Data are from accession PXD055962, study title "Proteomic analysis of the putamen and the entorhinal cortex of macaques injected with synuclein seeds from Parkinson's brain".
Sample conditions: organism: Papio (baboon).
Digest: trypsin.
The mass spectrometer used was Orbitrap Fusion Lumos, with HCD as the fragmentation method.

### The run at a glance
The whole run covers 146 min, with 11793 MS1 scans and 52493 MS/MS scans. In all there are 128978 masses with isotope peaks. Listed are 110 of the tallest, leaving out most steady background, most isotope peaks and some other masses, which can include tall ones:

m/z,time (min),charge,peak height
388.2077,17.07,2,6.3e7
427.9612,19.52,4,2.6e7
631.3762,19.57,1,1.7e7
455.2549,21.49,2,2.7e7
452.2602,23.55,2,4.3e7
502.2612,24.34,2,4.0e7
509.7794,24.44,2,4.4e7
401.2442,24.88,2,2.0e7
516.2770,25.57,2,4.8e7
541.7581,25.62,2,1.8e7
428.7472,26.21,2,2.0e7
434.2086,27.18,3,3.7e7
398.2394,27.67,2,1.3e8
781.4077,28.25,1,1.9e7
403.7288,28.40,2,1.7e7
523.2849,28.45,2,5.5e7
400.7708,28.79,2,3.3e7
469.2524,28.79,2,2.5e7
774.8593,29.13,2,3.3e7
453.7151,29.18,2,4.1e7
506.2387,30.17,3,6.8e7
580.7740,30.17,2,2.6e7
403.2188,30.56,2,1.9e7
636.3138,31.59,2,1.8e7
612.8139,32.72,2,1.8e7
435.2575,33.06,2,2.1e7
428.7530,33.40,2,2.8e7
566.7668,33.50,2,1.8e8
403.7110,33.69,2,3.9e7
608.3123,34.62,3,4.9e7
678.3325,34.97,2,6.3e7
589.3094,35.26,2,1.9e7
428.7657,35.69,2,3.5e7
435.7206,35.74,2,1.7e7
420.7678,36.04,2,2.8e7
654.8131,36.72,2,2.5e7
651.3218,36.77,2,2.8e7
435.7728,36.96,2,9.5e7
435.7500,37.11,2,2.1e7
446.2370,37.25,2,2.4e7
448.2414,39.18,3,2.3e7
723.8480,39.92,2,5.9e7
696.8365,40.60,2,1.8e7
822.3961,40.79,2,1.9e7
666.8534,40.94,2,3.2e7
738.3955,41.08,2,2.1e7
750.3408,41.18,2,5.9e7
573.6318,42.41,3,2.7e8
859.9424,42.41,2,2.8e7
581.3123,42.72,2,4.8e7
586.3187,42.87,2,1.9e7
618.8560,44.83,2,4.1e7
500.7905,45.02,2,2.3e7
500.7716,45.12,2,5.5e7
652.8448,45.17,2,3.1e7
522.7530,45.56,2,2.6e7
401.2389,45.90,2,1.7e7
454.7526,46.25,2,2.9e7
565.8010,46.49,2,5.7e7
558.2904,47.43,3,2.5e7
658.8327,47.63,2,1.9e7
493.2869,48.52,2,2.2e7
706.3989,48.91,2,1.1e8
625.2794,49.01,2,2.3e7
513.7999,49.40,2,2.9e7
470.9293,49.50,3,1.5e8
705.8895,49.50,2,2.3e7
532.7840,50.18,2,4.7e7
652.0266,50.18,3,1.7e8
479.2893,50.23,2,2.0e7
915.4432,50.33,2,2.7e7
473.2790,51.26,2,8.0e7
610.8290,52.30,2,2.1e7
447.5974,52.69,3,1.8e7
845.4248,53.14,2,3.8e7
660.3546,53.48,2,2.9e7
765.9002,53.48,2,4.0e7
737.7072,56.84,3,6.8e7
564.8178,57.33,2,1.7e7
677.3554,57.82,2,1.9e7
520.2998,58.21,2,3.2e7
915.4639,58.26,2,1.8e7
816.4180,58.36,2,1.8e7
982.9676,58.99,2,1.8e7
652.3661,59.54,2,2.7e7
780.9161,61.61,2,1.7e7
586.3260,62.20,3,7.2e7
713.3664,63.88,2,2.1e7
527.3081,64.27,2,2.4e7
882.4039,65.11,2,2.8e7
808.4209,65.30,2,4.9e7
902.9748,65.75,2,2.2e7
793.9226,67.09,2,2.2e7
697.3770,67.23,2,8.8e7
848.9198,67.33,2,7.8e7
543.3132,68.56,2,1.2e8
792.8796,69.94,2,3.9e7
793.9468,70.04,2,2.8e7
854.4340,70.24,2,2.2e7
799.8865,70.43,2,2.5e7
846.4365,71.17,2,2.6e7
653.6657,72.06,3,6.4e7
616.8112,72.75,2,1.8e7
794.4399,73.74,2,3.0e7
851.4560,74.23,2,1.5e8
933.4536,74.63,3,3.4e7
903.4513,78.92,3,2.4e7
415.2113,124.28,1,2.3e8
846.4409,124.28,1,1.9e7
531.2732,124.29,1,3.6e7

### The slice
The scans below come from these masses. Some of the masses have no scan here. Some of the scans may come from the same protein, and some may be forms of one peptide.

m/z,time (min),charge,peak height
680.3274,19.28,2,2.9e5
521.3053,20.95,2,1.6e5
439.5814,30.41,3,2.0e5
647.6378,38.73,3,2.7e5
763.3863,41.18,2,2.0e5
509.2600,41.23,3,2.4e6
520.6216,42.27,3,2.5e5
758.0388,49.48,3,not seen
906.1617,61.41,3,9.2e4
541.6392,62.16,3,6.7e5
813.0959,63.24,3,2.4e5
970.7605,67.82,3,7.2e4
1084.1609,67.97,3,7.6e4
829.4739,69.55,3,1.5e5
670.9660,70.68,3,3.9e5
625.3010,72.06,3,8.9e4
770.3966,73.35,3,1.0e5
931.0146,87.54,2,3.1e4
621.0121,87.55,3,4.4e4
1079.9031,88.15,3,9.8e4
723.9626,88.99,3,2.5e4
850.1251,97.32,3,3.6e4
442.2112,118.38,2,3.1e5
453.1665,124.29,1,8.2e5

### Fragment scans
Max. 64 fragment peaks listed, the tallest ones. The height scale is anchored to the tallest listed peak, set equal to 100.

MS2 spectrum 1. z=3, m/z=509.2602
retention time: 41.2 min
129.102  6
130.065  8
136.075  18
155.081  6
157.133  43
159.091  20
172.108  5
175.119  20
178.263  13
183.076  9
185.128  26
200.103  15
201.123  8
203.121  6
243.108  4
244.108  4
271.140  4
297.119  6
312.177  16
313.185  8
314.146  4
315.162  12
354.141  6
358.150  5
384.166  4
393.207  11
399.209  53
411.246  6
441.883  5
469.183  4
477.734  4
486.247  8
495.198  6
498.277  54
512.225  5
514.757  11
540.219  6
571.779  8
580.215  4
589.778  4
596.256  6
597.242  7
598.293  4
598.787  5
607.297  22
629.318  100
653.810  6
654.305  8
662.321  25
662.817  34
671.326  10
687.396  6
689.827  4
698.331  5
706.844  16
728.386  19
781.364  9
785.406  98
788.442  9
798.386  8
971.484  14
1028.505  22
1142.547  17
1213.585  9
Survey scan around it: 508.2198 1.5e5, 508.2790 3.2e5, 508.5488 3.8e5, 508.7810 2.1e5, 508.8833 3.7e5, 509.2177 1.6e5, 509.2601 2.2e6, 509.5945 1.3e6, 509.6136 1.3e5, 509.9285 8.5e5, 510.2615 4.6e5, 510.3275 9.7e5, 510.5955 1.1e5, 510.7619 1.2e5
Interpretation: LAQANGWGVMVSHR
P(correct): 0.99
Protein: phosphopyruvate hydratase (A0A096MWA8, Papio anubis)
Fragment annotation: a2 (157.133) | W immonium (159.091) | internal-AQ-CO (172.108) | y1 (175.119) | b2 (185.128) | internal-AQ (200.103) | internal-ANG (243.108) | internal-GW (244.108) | internal-AQA (271.140) | y2 (312.177) | b3 (313.185) | internal-QAN (314.146) | y5²⁺ (315.162) | internal-NGW (358.150) | y7²⁺ (393.207) | y3 (399.209) | y8-NH3²⁺ (477.734) | y8²⁺ (486.247) | y4 (498.277) | y9²⁺ (514.757) | y10²⁺ (571.779) | y11-H2O²⁺ (598.293) | y11-NH3²⁺ (598.787) | y11²⁺ (607.297) | y5 (629.318) | y12-H2O²⁺ (662.321) | y12-NH3²⁺ (662.817) | y12²⁺ (671.326) | y13-NH3²⁺ (698.331) | y13²⁺ (706.844) | y6 (728.386) | b8-NH3 (781.364) | y7 (785.406) | b8 (798.386) | y8 (971.484) | b10 (1028.505) | y10 (1142.547) | y11 (1213.585)

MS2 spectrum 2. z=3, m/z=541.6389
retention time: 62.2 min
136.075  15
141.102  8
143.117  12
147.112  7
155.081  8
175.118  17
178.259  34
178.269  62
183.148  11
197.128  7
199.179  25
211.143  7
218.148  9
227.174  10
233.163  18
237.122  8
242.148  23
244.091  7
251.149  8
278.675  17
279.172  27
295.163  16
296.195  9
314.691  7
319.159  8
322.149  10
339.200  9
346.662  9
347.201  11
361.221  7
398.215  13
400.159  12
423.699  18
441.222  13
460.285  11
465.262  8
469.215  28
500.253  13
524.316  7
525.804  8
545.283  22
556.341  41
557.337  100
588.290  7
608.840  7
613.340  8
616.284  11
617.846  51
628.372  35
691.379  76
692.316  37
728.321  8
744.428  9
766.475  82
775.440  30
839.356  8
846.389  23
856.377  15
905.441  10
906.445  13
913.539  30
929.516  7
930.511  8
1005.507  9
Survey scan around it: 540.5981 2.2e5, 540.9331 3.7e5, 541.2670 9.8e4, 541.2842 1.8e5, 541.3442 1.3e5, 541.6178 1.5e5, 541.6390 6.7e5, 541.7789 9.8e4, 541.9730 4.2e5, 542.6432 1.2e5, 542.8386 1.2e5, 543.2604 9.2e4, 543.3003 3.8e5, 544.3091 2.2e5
Interpretation: AGIFPSHFPLPAAVAK
P(correct): 0.99
Protein: Ankyrin 2 (ANK2, A0A2I3MZ30, Papio anubis)
Fragment annotation: y1 (147.112) | y2 (218.148) | b3 (242.148) | y6²⁺ (278.675) | internal-PSH (322.149) | internal-PAAV (339.200) | internal-FPSH (469.215) | y10²⁺ (525.804) | y6 (556.341) | y12-H2O²⁺ (608.840) | y12²⁺ (617.846) | y13²⁺ (691.379) | y8 (766.475) | y9 (913.539)
Probably mixed in: LHFFM[Oxidation]PGFAPLTAR, 3+, precursor 540.95. Ions: y1 (175.118) | b2 (251.149) | y3 (347.201) | b3 (398.215) | y4 (460.285) | b4 (545.283) | y5 (557.337) | y6 (628.372) | b5 (692.316) | y7 (775.440) | b7 (846.389) | y9 (929.516)

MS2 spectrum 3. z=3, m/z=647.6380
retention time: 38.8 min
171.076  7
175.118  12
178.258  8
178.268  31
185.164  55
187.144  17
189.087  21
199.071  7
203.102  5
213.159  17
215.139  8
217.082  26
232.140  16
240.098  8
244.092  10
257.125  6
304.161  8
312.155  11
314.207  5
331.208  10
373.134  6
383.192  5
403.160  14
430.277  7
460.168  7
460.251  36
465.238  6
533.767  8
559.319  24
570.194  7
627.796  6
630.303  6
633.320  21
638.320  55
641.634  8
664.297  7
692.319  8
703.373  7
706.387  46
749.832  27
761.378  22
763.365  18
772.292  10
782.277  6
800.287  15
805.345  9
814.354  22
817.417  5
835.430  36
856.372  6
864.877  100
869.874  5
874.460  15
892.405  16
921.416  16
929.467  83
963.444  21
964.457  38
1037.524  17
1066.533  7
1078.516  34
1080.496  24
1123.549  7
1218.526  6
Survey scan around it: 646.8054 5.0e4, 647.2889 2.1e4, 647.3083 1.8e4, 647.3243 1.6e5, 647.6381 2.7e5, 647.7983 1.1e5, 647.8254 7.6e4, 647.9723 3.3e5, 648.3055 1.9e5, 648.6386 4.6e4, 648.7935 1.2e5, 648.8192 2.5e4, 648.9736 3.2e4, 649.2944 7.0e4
Interpretation: VLTEDEMGHPETGDAIAR
P(correct): 0.99
Protein: Farnesyl pyrophosphate synthase (FDPS, A0A2I3MV48, Papio anubis)
Fragment annotation: y1 (175.118) | a2 (185.164) | b2 (213.159) | internal-GDA (244.092) | b3 (314.207) | y4 (430.277) | y9²⁺ (465.238) | y10²⁺ (533.767) | y12²⁺ (627.796) | precursor-H2O³⁺ (641.634) | y13²⁺ (692.319) | y7 (703.373) | y14²⁺ (749.832) | y15-H2O²⁺ (805.345) | y15²⁺ (814.354) | y16-NH3²⁺ (856.372) | y16²⁺ (864.877) | y17²⁺ (921.416) | y9 (929.467) | y10 (1066.533) | y11 (1123.549)
Probably mixed in: QQYLQSIEER, 2+, precursor 647.32. Ions: b2 (257.125) | y2 (304.161) | y5 (633.320) | y6 (761.378) | y7 (874.460) | y8 (1037.524)

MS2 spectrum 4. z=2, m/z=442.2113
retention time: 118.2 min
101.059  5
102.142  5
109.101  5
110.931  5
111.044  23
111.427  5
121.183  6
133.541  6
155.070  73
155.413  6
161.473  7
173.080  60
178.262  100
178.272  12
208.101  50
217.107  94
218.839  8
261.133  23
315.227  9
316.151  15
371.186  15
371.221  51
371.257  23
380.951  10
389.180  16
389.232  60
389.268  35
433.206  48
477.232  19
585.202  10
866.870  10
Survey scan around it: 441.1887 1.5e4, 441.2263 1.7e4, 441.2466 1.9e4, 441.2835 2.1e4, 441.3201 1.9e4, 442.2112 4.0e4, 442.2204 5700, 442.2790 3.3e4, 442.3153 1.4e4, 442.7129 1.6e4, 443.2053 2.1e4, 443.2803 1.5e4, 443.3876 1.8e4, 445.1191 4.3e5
Interpretation: none found

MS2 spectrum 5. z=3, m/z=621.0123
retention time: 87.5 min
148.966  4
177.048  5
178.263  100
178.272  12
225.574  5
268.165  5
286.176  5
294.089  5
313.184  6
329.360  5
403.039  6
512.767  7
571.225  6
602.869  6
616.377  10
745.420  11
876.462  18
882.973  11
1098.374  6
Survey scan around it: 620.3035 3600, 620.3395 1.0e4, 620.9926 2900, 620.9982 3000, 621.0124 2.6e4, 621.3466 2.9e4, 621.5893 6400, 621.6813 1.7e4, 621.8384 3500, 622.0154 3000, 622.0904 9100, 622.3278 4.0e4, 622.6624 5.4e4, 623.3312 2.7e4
Interpretation: IATIPAFGTIMETVIQR
P(correct): 0.90
Protein: RAB11 binding and LisH domain, coiled-coil and HEAT repeat containing (RELCH, A0A096NP31, Papio anubis)
Fragment annotation: b3-H2O (268.165) | b3 (286.176) | y5 (616.377) | y6 (745.420) | y7 (876.462)

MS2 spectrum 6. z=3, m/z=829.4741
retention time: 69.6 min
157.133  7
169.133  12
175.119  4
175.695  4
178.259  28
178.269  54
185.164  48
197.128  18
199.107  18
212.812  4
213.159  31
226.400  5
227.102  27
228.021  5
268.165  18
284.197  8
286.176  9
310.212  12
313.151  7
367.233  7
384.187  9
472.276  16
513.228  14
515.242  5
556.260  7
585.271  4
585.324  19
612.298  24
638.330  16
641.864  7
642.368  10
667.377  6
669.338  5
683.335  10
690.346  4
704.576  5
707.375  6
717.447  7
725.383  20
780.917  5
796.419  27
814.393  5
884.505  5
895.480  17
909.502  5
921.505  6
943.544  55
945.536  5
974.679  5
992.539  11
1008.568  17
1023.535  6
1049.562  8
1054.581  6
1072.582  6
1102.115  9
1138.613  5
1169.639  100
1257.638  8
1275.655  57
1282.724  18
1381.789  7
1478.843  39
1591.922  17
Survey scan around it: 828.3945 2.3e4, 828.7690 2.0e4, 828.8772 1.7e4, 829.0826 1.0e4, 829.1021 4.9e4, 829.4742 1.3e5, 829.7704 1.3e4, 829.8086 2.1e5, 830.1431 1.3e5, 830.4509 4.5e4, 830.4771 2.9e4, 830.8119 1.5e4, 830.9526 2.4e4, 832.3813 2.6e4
Interpretation: VIAPTNAEVLPVLPEPESLELKK
P(correct): 0.99
Protein: MAP kinase-activating death domain protein (MADD, A0A2I3M899, Papio anubis)
Fragment annotation: internal-PV-CO (169.133) | a2 (185.164) | internal-PV (197.128) | internal-PT (199.107) | b2 (213.159) | internal-PE (227.102) | b3 (284.197) | internal-VLP (310.212) | internal-PTN (313.151) | internal-APTN (384.187) | y8²⁺ (472.276) | internal-PTNAE (513.228) | internal-PESLE (556.260) | y10²⁺ (585.324) | internal-PTNAEV (612.298) | y11²⁺ (641.864) | y11²⁺+i (642.368) | b7 (667.377) | y6 (717.447) | b8 (796.419) | b9 (895.480) | y8 (943.544) | b10 (1008.568) | y9-H2O (1054.581) | y9 (1072.582) | y20²⁺ (1102.115) | y10 (1169.639) | y11 (1282.724) | y12 (1381.789) | y13 (1478.843) | y14 (1591.922)
Probably mixed in: ALTVPELTQQVFDAK, 2+, precursor 830.45. Ions: b3 (286.176) | y6 (707.375) | y9 (1049.562) | y11 (1275.655)

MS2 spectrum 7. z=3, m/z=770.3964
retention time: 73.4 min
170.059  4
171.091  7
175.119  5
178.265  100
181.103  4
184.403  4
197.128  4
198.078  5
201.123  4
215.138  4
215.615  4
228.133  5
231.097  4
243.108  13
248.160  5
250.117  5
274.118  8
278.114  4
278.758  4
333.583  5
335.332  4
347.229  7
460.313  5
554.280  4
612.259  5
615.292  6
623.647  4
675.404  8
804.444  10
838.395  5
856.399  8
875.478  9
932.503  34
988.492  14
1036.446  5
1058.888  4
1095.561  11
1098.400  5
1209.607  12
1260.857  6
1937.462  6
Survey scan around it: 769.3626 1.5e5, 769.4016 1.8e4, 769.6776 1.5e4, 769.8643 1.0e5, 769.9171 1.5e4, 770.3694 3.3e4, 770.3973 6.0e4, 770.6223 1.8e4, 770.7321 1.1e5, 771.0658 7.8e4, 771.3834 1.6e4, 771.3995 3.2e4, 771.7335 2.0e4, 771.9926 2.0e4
Interpretation: NQMQIASTLLNYGAETNIVTK
P(correct): 0.99
Protein: Ankyrin 2 (ANK2, A0A2I3MZ30, Papio anubis)
Fragment annotation: b2 (243.108) | y2 (248.160) | y3 (347.229) | y4 (460.313) | b5 (615.292) | y6 (675.404) | y7 (804.444) | b8-H2O (856.399) | y8 (875.478) | y9 (932.503) | y10 (1095.561) | y11 (1209.607)

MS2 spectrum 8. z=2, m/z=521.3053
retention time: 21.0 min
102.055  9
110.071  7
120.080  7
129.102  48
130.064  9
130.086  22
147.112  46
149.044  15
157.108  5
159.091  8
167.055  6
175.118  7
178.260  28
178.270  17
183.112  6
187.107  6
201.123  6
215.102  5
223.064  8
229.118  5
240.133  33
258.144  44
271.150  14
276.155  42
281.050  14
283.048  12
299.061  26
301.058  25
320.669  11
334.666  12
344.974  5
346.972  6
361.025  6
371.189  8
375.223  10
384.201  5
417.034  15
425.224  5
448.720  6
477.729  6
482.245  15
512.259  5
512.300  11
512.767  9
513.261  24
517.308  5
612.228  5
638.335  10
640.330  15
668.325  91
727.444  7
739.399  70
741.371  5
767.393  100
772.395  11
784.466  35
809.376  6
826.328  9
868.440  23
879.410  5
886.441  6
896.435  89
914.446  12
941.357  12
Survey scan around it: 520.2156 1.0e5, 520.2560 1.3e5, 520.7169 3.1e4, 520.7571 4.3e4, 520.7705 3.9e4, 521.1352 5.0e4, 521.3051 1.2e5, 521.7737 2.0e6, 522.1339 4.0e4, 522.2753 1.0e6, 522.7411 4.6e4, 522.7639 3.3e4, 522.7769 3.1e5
Interpretation: EKGPILTQR
P(correct): 0.90
Protein: Ankyrin 2 (ANK2, A0A2I3MZ30, Papio anubis)
Fragment annotation: a1 (102.055) | y1-H2O (157.108) | y1 (175.118) | b2-H2O (240.133) | b2 (258.144) | precursor-H2O²⁺ (512.300) | y4 (517.308) | y6 (727.444) | y7 (784.466)

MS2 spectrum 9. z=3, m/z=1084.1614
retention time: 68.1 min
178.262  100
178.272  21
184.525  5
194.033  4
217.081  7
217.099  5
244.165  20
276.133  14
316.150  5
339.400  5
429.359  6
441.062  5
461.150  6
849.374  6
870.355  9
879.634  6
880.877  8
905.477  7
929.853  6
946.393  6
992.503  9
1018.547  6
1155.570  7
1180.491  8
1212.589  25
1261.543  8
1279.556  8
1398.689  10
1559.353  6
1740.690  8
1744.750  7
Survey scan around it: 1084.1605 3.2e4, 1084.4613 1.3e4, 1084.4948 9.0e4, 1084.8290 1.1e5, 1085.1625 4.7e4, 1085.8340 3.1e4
Interpretation: ESE[Methyl]TC[Carbamidomethyl]DHPPIVSEEDISVGYSTFQDGIPK
P(correct): 0.15
Runners-up: ESETC[Carbamidomethyl]D[Methyl]HPPIVSEEDISVGYSTFQDGIPK 0.15; E[Methyl]SETC[Carbamidomethyl]DHPPIVSEEDISVGYSTFQDGIPK 0.05; none of these 0.65
Same sequence; the site is what is uncertain.
Protein: Ankyrin 2 (ANK2, A0A2I3MZ30, Papio anubis), if the peptide is right
Fragment annotation under the best match: b2 (217.081) | y2 (244.165) | internal-VSE (316.150) | internal-SEED (461.150) | b15²⁺ (870.355) | y8 (905.477) | y9 (992.503) | y10 (1155.570) | b10 (1180.491) | y11 (1212.589) | b11-H2O (1261.543) | b11 (1279.556) | y13 (1398.689)

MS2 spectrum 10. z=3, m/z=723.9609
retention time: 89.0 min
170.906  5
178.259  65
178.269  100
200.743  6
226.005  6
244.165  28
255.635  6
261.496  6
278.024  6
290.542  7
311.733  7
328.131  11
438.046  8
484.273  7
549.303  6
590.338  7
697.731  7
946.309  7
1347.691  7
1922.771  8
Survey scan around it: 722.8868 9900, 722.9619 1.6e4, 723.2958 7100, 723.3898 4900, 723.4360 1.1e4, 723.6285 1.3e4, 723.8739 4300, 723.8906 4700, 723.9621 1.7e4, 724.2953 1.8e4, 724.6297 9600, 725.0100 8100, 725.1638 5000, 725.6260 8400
Interpretation: no reliable match

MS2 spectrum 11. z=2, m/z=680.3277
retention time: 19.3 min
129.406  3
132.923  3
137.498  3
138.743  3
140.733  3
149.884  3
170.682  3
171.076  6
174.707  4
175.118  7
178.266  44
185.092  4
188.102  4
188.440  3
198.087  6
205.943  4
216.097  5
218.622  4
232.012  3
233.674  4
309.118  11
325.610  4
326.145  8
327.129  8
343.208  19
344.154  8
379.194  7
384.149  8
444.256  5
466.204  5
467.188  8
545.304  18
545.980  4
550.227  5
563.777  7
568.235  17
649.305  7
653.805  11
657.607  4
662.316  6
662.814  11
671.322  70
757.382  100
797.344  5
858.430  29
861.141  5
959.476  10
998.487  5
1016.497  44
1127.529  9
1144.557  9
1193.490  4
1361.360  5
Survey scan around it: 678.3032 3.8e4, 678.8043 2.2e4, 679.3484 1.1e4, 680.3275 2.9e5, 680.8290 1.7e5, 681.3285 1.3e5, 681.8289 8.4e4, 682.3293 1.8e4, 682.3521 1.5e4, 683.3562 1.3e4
Interpretation: QSQGTTPDTTPAR
P(correct): 0.99
Protein: Ankyrin 2 (ANK2, A0A2I3MZ30, Papio anubis)
Fragment annotation: y1 (175.118) | a2 (188.102) | b2-H2O (198.087) | b2 (216.097) | b3-H2O (326.145) | b3-NH3 (327.129) | y3 (343.208) | b3 (344.154) | y7²⁺ (379.194) | b4-NH3 (384.149) | y4 (444.256) | y5 (545.304) | y11-H2O²⁺ (563.777) | precursor-H2O²⁺ (671.322) | y7 (757.382) | b8-H2O (797.344) | y8 (858.430) | y9 (959.476) | y10-H2O (998.487) | y10 (1016.497) | y11-NH3 (1127.529) | y11 (1144.557)

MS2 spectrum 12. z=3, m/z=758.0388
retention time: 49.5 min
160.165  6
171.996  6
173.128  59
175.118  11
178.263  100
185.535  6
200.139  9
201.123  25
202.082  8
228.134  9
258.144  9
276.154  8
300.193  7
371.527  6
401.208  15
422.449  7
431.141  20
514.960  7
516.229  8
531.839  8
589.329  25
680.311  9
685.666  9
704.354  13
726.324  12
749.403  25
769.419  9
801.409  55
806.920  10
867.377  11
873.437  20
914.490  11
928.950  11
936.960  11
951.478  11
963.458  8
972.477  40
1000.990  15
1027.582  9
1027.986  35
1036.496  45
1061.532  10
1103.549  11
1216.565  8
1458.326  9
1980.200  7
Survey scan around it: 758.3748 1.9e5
Interpretation: TVQSEDDARQDIIPDVEVSR
P(correct): 0.99
Protein: MAP kinase-activating death domain protein (MADD, A0A2I3M899, Papio anubis)
Fragment annotation: a2 (173.128) | y1 (175.118) | internal-VQ-CO (200.139) | b2 (201.123) | internal-VQ (228.134) | y7²⁺ (401.208) | internal-EDDA (431.141) | y5 (589.329) | y6 (704.354) | y13²⁺ (749.403) | y7 (801.409) | y14²⁺ (806.920) | y8 (914.490) | y16²⁺ (928.950) | y17-H2O²⁺ (963.458) | y17²⁺ (972.477) | y9 (1027.582) | y18-NH3²⁺ (1027.986) | y18²⁺ (1036.496)

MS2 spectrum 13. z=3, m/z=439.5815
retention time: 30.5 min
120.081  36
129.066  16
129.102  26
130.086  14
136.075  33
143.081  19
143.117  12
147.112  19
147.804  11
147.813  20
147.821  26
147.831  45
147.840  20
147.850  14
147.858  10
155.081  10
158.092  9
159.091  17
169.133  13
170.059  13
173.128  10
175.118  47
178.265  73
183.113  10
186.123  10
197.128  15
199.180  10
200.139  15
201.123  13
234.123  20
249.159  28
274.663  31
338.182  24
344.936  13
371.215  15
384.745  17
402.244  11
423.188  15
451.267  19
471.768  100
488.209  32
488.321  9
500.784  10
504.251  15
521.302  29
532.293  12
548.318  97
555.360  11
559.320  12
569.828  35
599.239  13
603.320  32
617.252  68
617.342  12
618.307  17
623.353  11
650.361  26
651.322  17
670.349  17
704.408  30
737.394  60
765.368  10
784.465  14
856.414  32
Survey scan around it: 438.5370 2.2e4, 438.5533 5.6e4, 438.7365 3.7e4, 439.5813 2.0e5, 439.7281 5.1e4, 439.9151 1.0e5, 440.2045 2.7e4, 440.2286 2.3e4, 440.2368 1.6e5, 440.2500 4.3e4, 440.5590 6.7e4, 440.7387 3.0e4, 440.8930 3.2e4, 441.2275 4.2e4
Interpretation: AGAVEK[Carbamidomethyl]GVPLYR
P(correct): 0.70
Runners-up: none of these 0.30
Protein: phosphopyruvate hydratase (A0A096MWA8, Papio anubis), if the peptide is right
Fragment annotation: b2 (129.066) | Y immonium (136.075) | y1-NH3 (158.092) | y1 (175.118) | y4²⁺ (274.663) | y2 (338.182) | y3 (451.267) | y8-H2O²⁺ (500.784) | y4 (548.318) | y9²⁺ (559.320) | y11²⁺ (623.353) | b7 (670.349) | y6 (704.408)

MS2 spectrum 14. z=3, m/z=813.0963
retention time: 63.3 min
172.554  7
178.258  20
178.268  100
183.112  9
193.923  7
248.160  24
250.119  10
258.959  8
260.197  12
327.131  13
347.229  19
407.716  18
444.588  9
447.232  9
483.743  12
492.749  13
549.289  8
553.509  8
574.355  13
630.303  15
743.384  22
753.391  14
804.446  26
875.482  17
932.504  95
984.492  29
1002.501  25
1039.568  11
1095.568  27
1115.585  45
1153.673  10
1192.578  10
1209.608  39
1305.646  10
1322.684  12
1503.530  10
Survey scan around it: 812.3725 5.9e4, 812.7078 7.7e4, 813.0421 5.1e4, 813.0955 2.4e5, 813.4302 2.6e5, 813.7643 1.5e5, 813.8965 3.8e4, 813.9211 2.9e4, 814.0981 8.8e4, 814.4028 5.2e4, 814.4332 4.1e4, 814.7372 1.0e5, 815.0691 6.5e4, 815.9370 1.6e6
Compared with scan 7, this peptide measures about 128.10 Da heavier. Shared peaks include that scan's y2, y3, y7, y8, y9, y10 and y11. Shifted by that mass: scan 7's b5 to 743.384 (b6 here).
Interpretation: KNQMQIASTLLNYGAETNIVTK
P(correct): 0.99
Protein: Ankyrin 2 (ANK2, A0A2I3MZ30, Papio anubis)
Fragment annotation: y2 (248.160) | y3 (347.229) | b7²⁺ (407.716) | b9-H2O²⁺ (492.749) | b10-H2O²⁺ (549.289) | y5 (574.355) | b5 (630.303) | b6 (743.384) | b13²⁺ (753.391) | y7 (804.446) | y8 (875.482) | y9 (932.504) | b9-H2O (984.492) | b9 (1002.501) | y10 (1095.568) | b10 (1115.585) | y11-NH3 (1192.578) | y11 (1209.608) | y12 (1322.684)

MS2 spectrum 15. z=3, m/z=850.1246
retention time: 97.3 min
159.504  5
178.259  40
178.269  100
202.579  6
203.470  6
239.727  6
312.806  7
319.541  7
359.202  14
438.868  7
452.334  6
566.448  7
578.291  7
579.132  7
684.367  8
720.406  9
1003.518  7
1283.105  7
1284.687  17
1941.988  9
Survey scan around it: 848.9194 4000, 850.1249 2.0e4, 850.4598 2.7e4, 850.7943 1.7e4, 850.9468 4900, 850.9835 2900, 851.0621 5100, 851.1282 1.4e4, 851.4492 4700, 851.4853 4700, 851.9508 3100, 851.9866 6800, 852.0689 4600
Interpretation: VDIEVLPQELQPALTFALPDPSR
P(correct): 0.60
Runners-up: none of these 0.40
Protein: MAP kinase-activating death domain protein (MADD, A0A2I3M899, Papio anubis), if the peptide is right
Fragment annotation: y3 (359.202) | y6 (684.367) | y9 (1003.518) | y12 (1284.687)

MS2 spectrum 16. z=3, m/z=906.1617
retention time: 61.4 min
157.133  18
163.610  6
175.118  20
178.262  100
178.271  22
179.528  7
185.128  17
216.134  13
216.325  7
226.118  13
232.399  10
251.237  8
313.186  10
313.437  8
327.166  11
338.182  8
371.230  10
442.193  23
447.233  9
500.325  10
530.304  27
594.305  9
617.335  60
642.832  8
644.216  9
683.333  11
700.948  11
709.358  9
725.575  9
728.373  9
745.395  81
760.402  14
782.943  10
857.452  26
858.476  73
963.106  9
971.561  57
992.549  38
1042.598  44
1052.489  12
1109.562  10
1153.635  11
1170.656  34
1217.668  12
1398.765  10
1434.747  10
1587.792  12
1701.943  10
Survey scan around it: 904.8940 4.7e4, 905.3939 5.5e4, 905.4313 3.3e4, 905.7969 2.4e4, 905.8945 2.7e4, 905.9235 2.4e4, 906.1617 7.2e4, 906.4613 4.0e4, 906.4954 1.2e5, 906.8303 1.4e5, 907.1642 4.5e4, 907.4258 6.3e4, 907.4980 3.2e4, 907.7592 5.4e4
Interpretation: IAVSKPNGPQPQTDLQALLQSGAQVR
P(correct): 0.99
Protein: 5'-3' exonuclease PLD3 (PLD3, A0A0A0MUV5, Papio anubis)
Fragment annotation: a2 (157.133) | y1 (175.118) | b2 (185.128) | internal-SK (216.134) | internal-PQ (226.118) | internal-SKP (313.186) | internal-PQT (327.166) | b4 (371.230) | internal-PQTD (442.193) | y5 (530.304) | y6 (617.335) | internal-PQTDLQ (683.333) | y7-NH3 (728.373) | y7 (745.395) | y8 (858.476) | y9 (971.561) | b10 (992.549) | y10 (1042.598) | y11-NH3 (1153.635) | y11 (1170.656) | b12 (1217.668) | y13 (1398.765)

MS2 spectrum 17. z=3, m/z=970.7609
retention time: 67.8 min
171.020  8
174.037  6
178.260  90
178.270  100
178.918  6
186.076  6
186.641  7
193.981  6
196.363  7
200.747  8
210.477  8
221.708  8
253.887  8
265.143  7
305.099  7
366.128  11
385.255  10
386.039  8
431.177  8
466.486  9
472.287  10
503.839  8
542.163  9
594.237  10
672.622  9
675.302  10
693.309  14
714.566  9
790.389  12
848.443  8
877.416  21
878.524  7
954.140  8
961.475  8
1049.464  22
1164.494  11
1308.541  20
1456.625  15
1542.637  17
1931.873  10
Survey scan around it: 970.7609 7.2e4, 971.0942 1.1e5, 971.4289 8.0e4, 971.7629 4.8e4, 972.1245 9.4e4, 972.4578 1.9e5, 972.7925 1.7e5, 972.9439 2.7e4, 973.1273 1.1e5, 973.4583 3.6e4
Interpretation: YSDVEVPASVTGYSFGSDGDSGTC[Carbamidomethyl]SPLR
P(correct): 0.90
Protein: Alpha-adducin (ADD1, A0A096NZ36, Papio anubis)
Fragment annotation: b3 (366.128) | y3 (385.255) | internal-SDVE (431.177) | y4 (472.287) | b5 (594.237) | b6-H2O (675.302) | b6 (693.309) | y7 (790.389) | y8 (877.416) | y10 (1049.464) | y11 (1164.494) | y13 (1308.541) | y15 (1542.637)

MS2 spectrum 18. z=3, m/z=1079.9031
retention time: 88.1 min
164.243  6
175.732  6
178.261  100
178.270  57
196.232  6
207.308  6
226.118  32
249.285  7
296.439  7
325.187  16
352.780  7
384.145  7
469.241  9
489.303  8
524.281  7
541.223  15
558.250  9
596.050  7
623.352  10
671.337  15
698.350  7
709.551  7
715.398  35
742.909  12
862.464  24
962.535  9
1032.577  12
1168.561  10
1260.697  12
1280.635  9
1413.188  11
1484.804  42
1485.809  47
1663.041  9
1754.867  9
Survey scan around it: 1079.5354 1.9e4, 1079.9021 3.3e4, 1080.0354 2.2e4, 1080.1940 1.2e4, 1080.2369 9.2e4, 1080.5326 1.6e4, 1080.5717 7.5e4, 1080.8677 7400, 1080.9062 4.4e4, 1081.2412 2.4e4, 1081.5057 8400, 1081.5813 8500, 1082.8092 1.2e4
Interpretation: QDSNLIGPEGGVLSSTVVPQVQAVFPEGALTK
P(correct): 0.90
Protein: Ankyrin 2 (ANK2, A0A2I3MZ30, Papio anubis)
Fragment annotation: internal-VPQ (325.187) | y5 (489.303) | internal-PQVQA (524.281) | b5-NH3 (541.223) | b5 (558.250) | internal-PQVQAV (623.352) | b6 (671.337) | y7 (715.398) | y14²⁺ (742.909) | y8 (862.464) | y10 (1032.577) | b13 (1280.635) | y14 (1484.804) | y14+i (1485.809)

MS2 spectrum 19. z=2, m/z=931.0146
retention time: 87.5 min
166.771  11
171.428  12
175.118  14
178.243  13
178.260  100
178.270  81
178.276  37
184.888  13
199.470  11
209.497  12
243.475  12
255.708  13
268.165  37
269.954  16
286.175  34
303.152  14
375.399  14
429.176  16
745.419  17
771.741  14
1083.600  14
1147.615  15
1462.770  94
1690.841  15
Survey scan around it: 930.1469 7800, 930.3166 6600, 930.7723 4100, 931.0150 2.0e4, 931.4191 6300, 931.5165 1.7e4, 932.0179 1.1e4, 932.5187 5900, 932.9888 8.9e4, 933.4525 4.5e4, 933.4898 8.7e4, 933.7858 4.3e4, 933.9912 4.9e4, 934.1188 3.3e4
Interpretation: IATIPAFGTIMETVIQR
P(correct): 0.90
Protein: RAB11 binding and LisH domain, coiled-coil and HEAT repeat containing (RELCH, A0A096NP31, Papio anubis)
Fragment annotation: y1 (175.118) | b3-H2O (268.165) | b3 (286.175) | y6 (745.419) | y10 (1147.615) | y13 (1462.770)

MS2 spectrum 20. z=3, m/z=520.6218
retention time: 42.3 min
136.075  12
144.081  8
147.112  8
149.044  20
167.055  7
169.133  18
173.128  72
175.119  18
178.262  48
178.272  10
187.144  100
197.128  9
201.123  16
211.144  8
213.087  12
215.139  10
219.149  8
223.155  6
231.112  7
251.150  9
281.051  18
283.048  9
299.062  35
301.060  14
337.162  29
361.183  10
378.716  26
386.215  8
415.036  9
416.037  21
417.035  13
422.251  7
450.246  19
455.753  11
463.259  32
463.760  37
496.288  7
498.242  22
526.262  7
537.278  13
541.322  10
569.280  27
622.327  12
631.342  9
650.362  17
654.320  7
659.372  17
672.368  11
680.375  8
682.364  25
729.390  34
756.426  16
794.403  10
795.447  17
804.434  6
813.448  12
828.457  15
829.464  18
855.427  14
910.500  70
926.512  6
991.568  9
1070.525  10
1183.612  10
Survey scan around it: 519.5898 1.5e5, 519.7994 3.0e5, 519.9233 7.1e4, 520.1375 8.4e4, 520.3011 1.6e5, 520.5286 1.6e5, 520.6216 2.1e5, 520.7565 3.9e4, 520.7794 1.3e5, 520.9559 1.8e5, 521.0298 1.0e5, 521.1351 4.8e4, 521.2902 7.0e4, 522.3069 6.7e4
Interpretation: SLAQHIPGPGGIEGVK
P(correct): 0.90
Protein: Syntaxin-binding protein 5 (STXBP5, A0A096N5B6, Papio anubis)
Fragment annotation: y1 (147.112) | a2 (173.128) | b2 (201.123) | internal-AQH (337.162) | y8²⁺ (378.716) | internal-LAQH (450.246) | y10²⁺ (455.753) | b5 (537.278) | b6 (650.362) | y7 (659.372) | y14²⁺ (680.375) | y8 (756.426) | b8 (804.434) | y9 (813.448) | y10 (910.500)
Probably mixed in: TITGFQTHTTPVLLAHGER, 4+, precursor 520.53. Ions: y1 (175.119) | b2 (215.139) | y3 (361.183) | y4 (498.242) | y5 (569.280) | y6 (682.364) | y7 (795.447) | y9 (991.568)

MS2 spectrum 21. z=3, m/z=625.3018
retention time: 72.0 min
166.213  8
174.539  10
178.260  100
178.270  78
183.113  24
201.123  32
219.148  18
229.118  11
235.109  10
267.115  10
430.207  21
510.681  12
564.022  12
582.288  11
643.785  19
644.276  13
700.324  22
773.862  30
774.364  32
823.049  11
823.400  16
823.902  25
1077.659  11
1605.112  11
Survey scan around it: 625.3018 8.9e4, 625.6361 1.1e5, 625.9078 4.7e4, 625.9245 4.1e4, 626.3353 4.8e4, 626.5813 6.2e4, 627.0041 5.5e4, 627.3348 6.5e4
Interpretation: EVVFLDFNHFYGMQK
P(correct): 0.90
Protein: Phosphatidylinositol specific phospholipase C X domain containing 3 (PLCXD3, A0A8I5R1N3, Papio anubis)
Fragment annotation: a2 (201.123) | b2 (229.118) | y14³⁺ (582.288) | y10²⁺ (643.785) | y11²⁺ (700.324) | y12²⁺ (773.862) | y12²⁺+i (774.364) | y13²⁺ (823.400) | y13²⁺+i (823.902)

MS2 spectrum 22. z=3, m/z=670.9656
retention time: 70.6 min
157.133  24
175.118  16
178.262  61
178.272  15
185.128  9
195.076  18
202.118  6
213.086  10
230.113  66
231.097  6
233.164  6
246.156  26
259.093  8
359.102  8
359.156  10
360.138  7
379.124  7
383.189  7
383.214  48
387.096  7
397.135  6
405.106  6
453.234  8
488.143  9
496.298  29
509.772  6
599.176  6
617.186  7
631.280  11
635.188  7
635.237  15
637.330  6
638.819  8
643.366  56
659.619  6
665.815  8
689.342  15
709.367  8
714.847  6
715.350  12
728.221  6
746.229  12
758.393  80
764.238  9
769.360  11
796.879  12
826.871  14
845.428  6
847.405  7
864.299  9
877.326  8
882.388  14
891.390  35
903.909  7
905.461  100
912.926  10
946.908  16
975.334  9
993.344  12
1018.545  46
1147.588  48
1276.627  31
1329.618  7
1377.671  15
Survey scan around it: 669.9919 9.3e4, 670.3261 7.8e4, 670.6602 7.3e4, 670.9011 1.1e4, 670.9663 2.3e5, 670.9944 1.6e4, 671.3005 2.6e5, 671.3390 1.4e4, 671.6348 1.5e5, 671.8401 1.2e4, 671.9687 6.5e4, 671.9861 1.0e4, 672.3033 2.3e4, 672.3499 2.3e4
Interpretation: TQEDC[Carbamidomethyl]TEELFDFLHAR
P(correct): 0.99
Protein: Cytochrome b-c1 complex subunit 6 (FAAH, A0A2I3ME32, Papio anubis)
Fragment annotation: y1 (175.118) | a2 (202.118) | b2-NH3 (213.086) | b2 (230.113) | internal-TE (231.097) | y2 (246.156) | internal-EE (259.093) | b3 (359.156) | internal-TEE (360.138) | y3 (383.214) | internal-EDC[Carbamidomethyl]-H2O (387.096) | internal-EDC[Carbamidomethyl] (405.106) | y7²⁺ (453.234) | y4 (496.298) | y8²⁺ (509.772) | b5-NH3 (617.186) | y10²⁺ (638.819) | y5 (643.366) | y11²⁺ (689.342) | y6 (758.393) | y12²⁺ (769.360) | y13²⁺ (826.871) | b7 (864.299) | y14-H2O²⁺ (882.388) | y14²⁺ (891.390) | y7 (905.461) | y15-NH3²⁺ (946.908) | b8-H2O (975.334) | b8 (993.344) | y8 (1018.545) | y9 (1147.588) | y10 (1276.627) | y11 (1377.671)

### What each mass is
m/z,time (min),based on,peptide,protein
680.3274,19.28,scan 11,QSQGTTPDTTPAR,ANK2
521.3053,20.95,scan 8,EKGPILTQR,ANK2
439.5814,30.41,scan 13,AGAVEK[Carbamidomethyl]GVPLYR (uncertain),"phosphopyruvate hydratase (A0A096MWA8), if the peptide is right"
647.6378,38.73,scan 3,VLTEDEMGHPETGDAIAR,FDPS
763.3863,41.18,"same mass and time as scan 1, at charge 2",LAQANGWGVMVSHR,phosphopyruvate hydratase (A0A096MWA8)
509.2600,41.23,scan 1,LAQANGWGVMVSHR,phosphopyruvate hydratase (A0A096MWA8)
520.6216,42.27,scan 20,SLAQHIPGPGGIEGVK,STXBP5
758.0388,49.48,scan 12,TVQSEDDARQDIIPDVEVSR,MADD
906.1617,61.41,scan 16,IAVSKPNGPQPQTDLQALLQSGAQVR,PLD3
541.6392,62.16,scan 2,AGIFPSHFPLPAAVAK,ANK2
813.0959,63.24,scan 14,KNQMQIASTLLNYGAETNIVTK,ANK2
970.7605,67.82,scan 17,YSDVEVPASVTGYSFGSDGDSGTC[Carbamidomethyl]SPLR,ADD1
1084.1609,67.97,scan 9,ESE[Methyl]TC[Carbamidomethyl]DHPPIVSEEDISVGYSTFQDGIPK (only a guess),"ANK2, if the peptide is right"
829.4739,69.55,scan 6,VIAPTNAEVLPVLPEPESLELKK,MADD
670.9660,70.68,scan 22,TQEDC[Carbamidomethyl]TEELFDFLHAR,FAAH
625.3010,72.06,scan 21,EVVFLDFNHFYGMQK,PLCXD3
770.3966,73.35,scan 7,NQMQIASTLLNYGAETNIVTK,ANK2
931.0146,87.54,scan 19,IATIPAFGTIMETVIQR,RELCH
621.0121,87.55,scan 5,IATIPAFGTIMETVIQR,RELCH
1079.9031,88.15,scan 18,QDSNLIGPEGGVLSSTVVPQVQAVFPEGALTK,ANK2
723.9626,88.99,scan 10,not assigned,-
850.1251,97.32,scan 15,VDIEVLPQELQPALTFALPDPSR (uncertain),"MADD, if the peptide is right"
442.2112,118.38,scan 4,not assigned,-
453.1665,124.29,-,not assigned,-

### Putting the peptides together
- Scans 2, 7, 8, 11, 14 and 18: 6 peptides of Ankyrin 2 (ANK2, A0A2I3MZ30, Papio anubis). These scans cover residues 654-675, 1186-1217, 2040-2048, 2488-2503 and 3082-3094 of its 4144 residues. Scan 9 may belong here too.
- Scans 6 and 12: 2 peptides of MAP kinase-activating death domain protein (MADD, A0A2I3M899, Papio anubis). These scans cover residues 404-426 and 966-985 of its 1588 residues. Scan 15 may belong here too.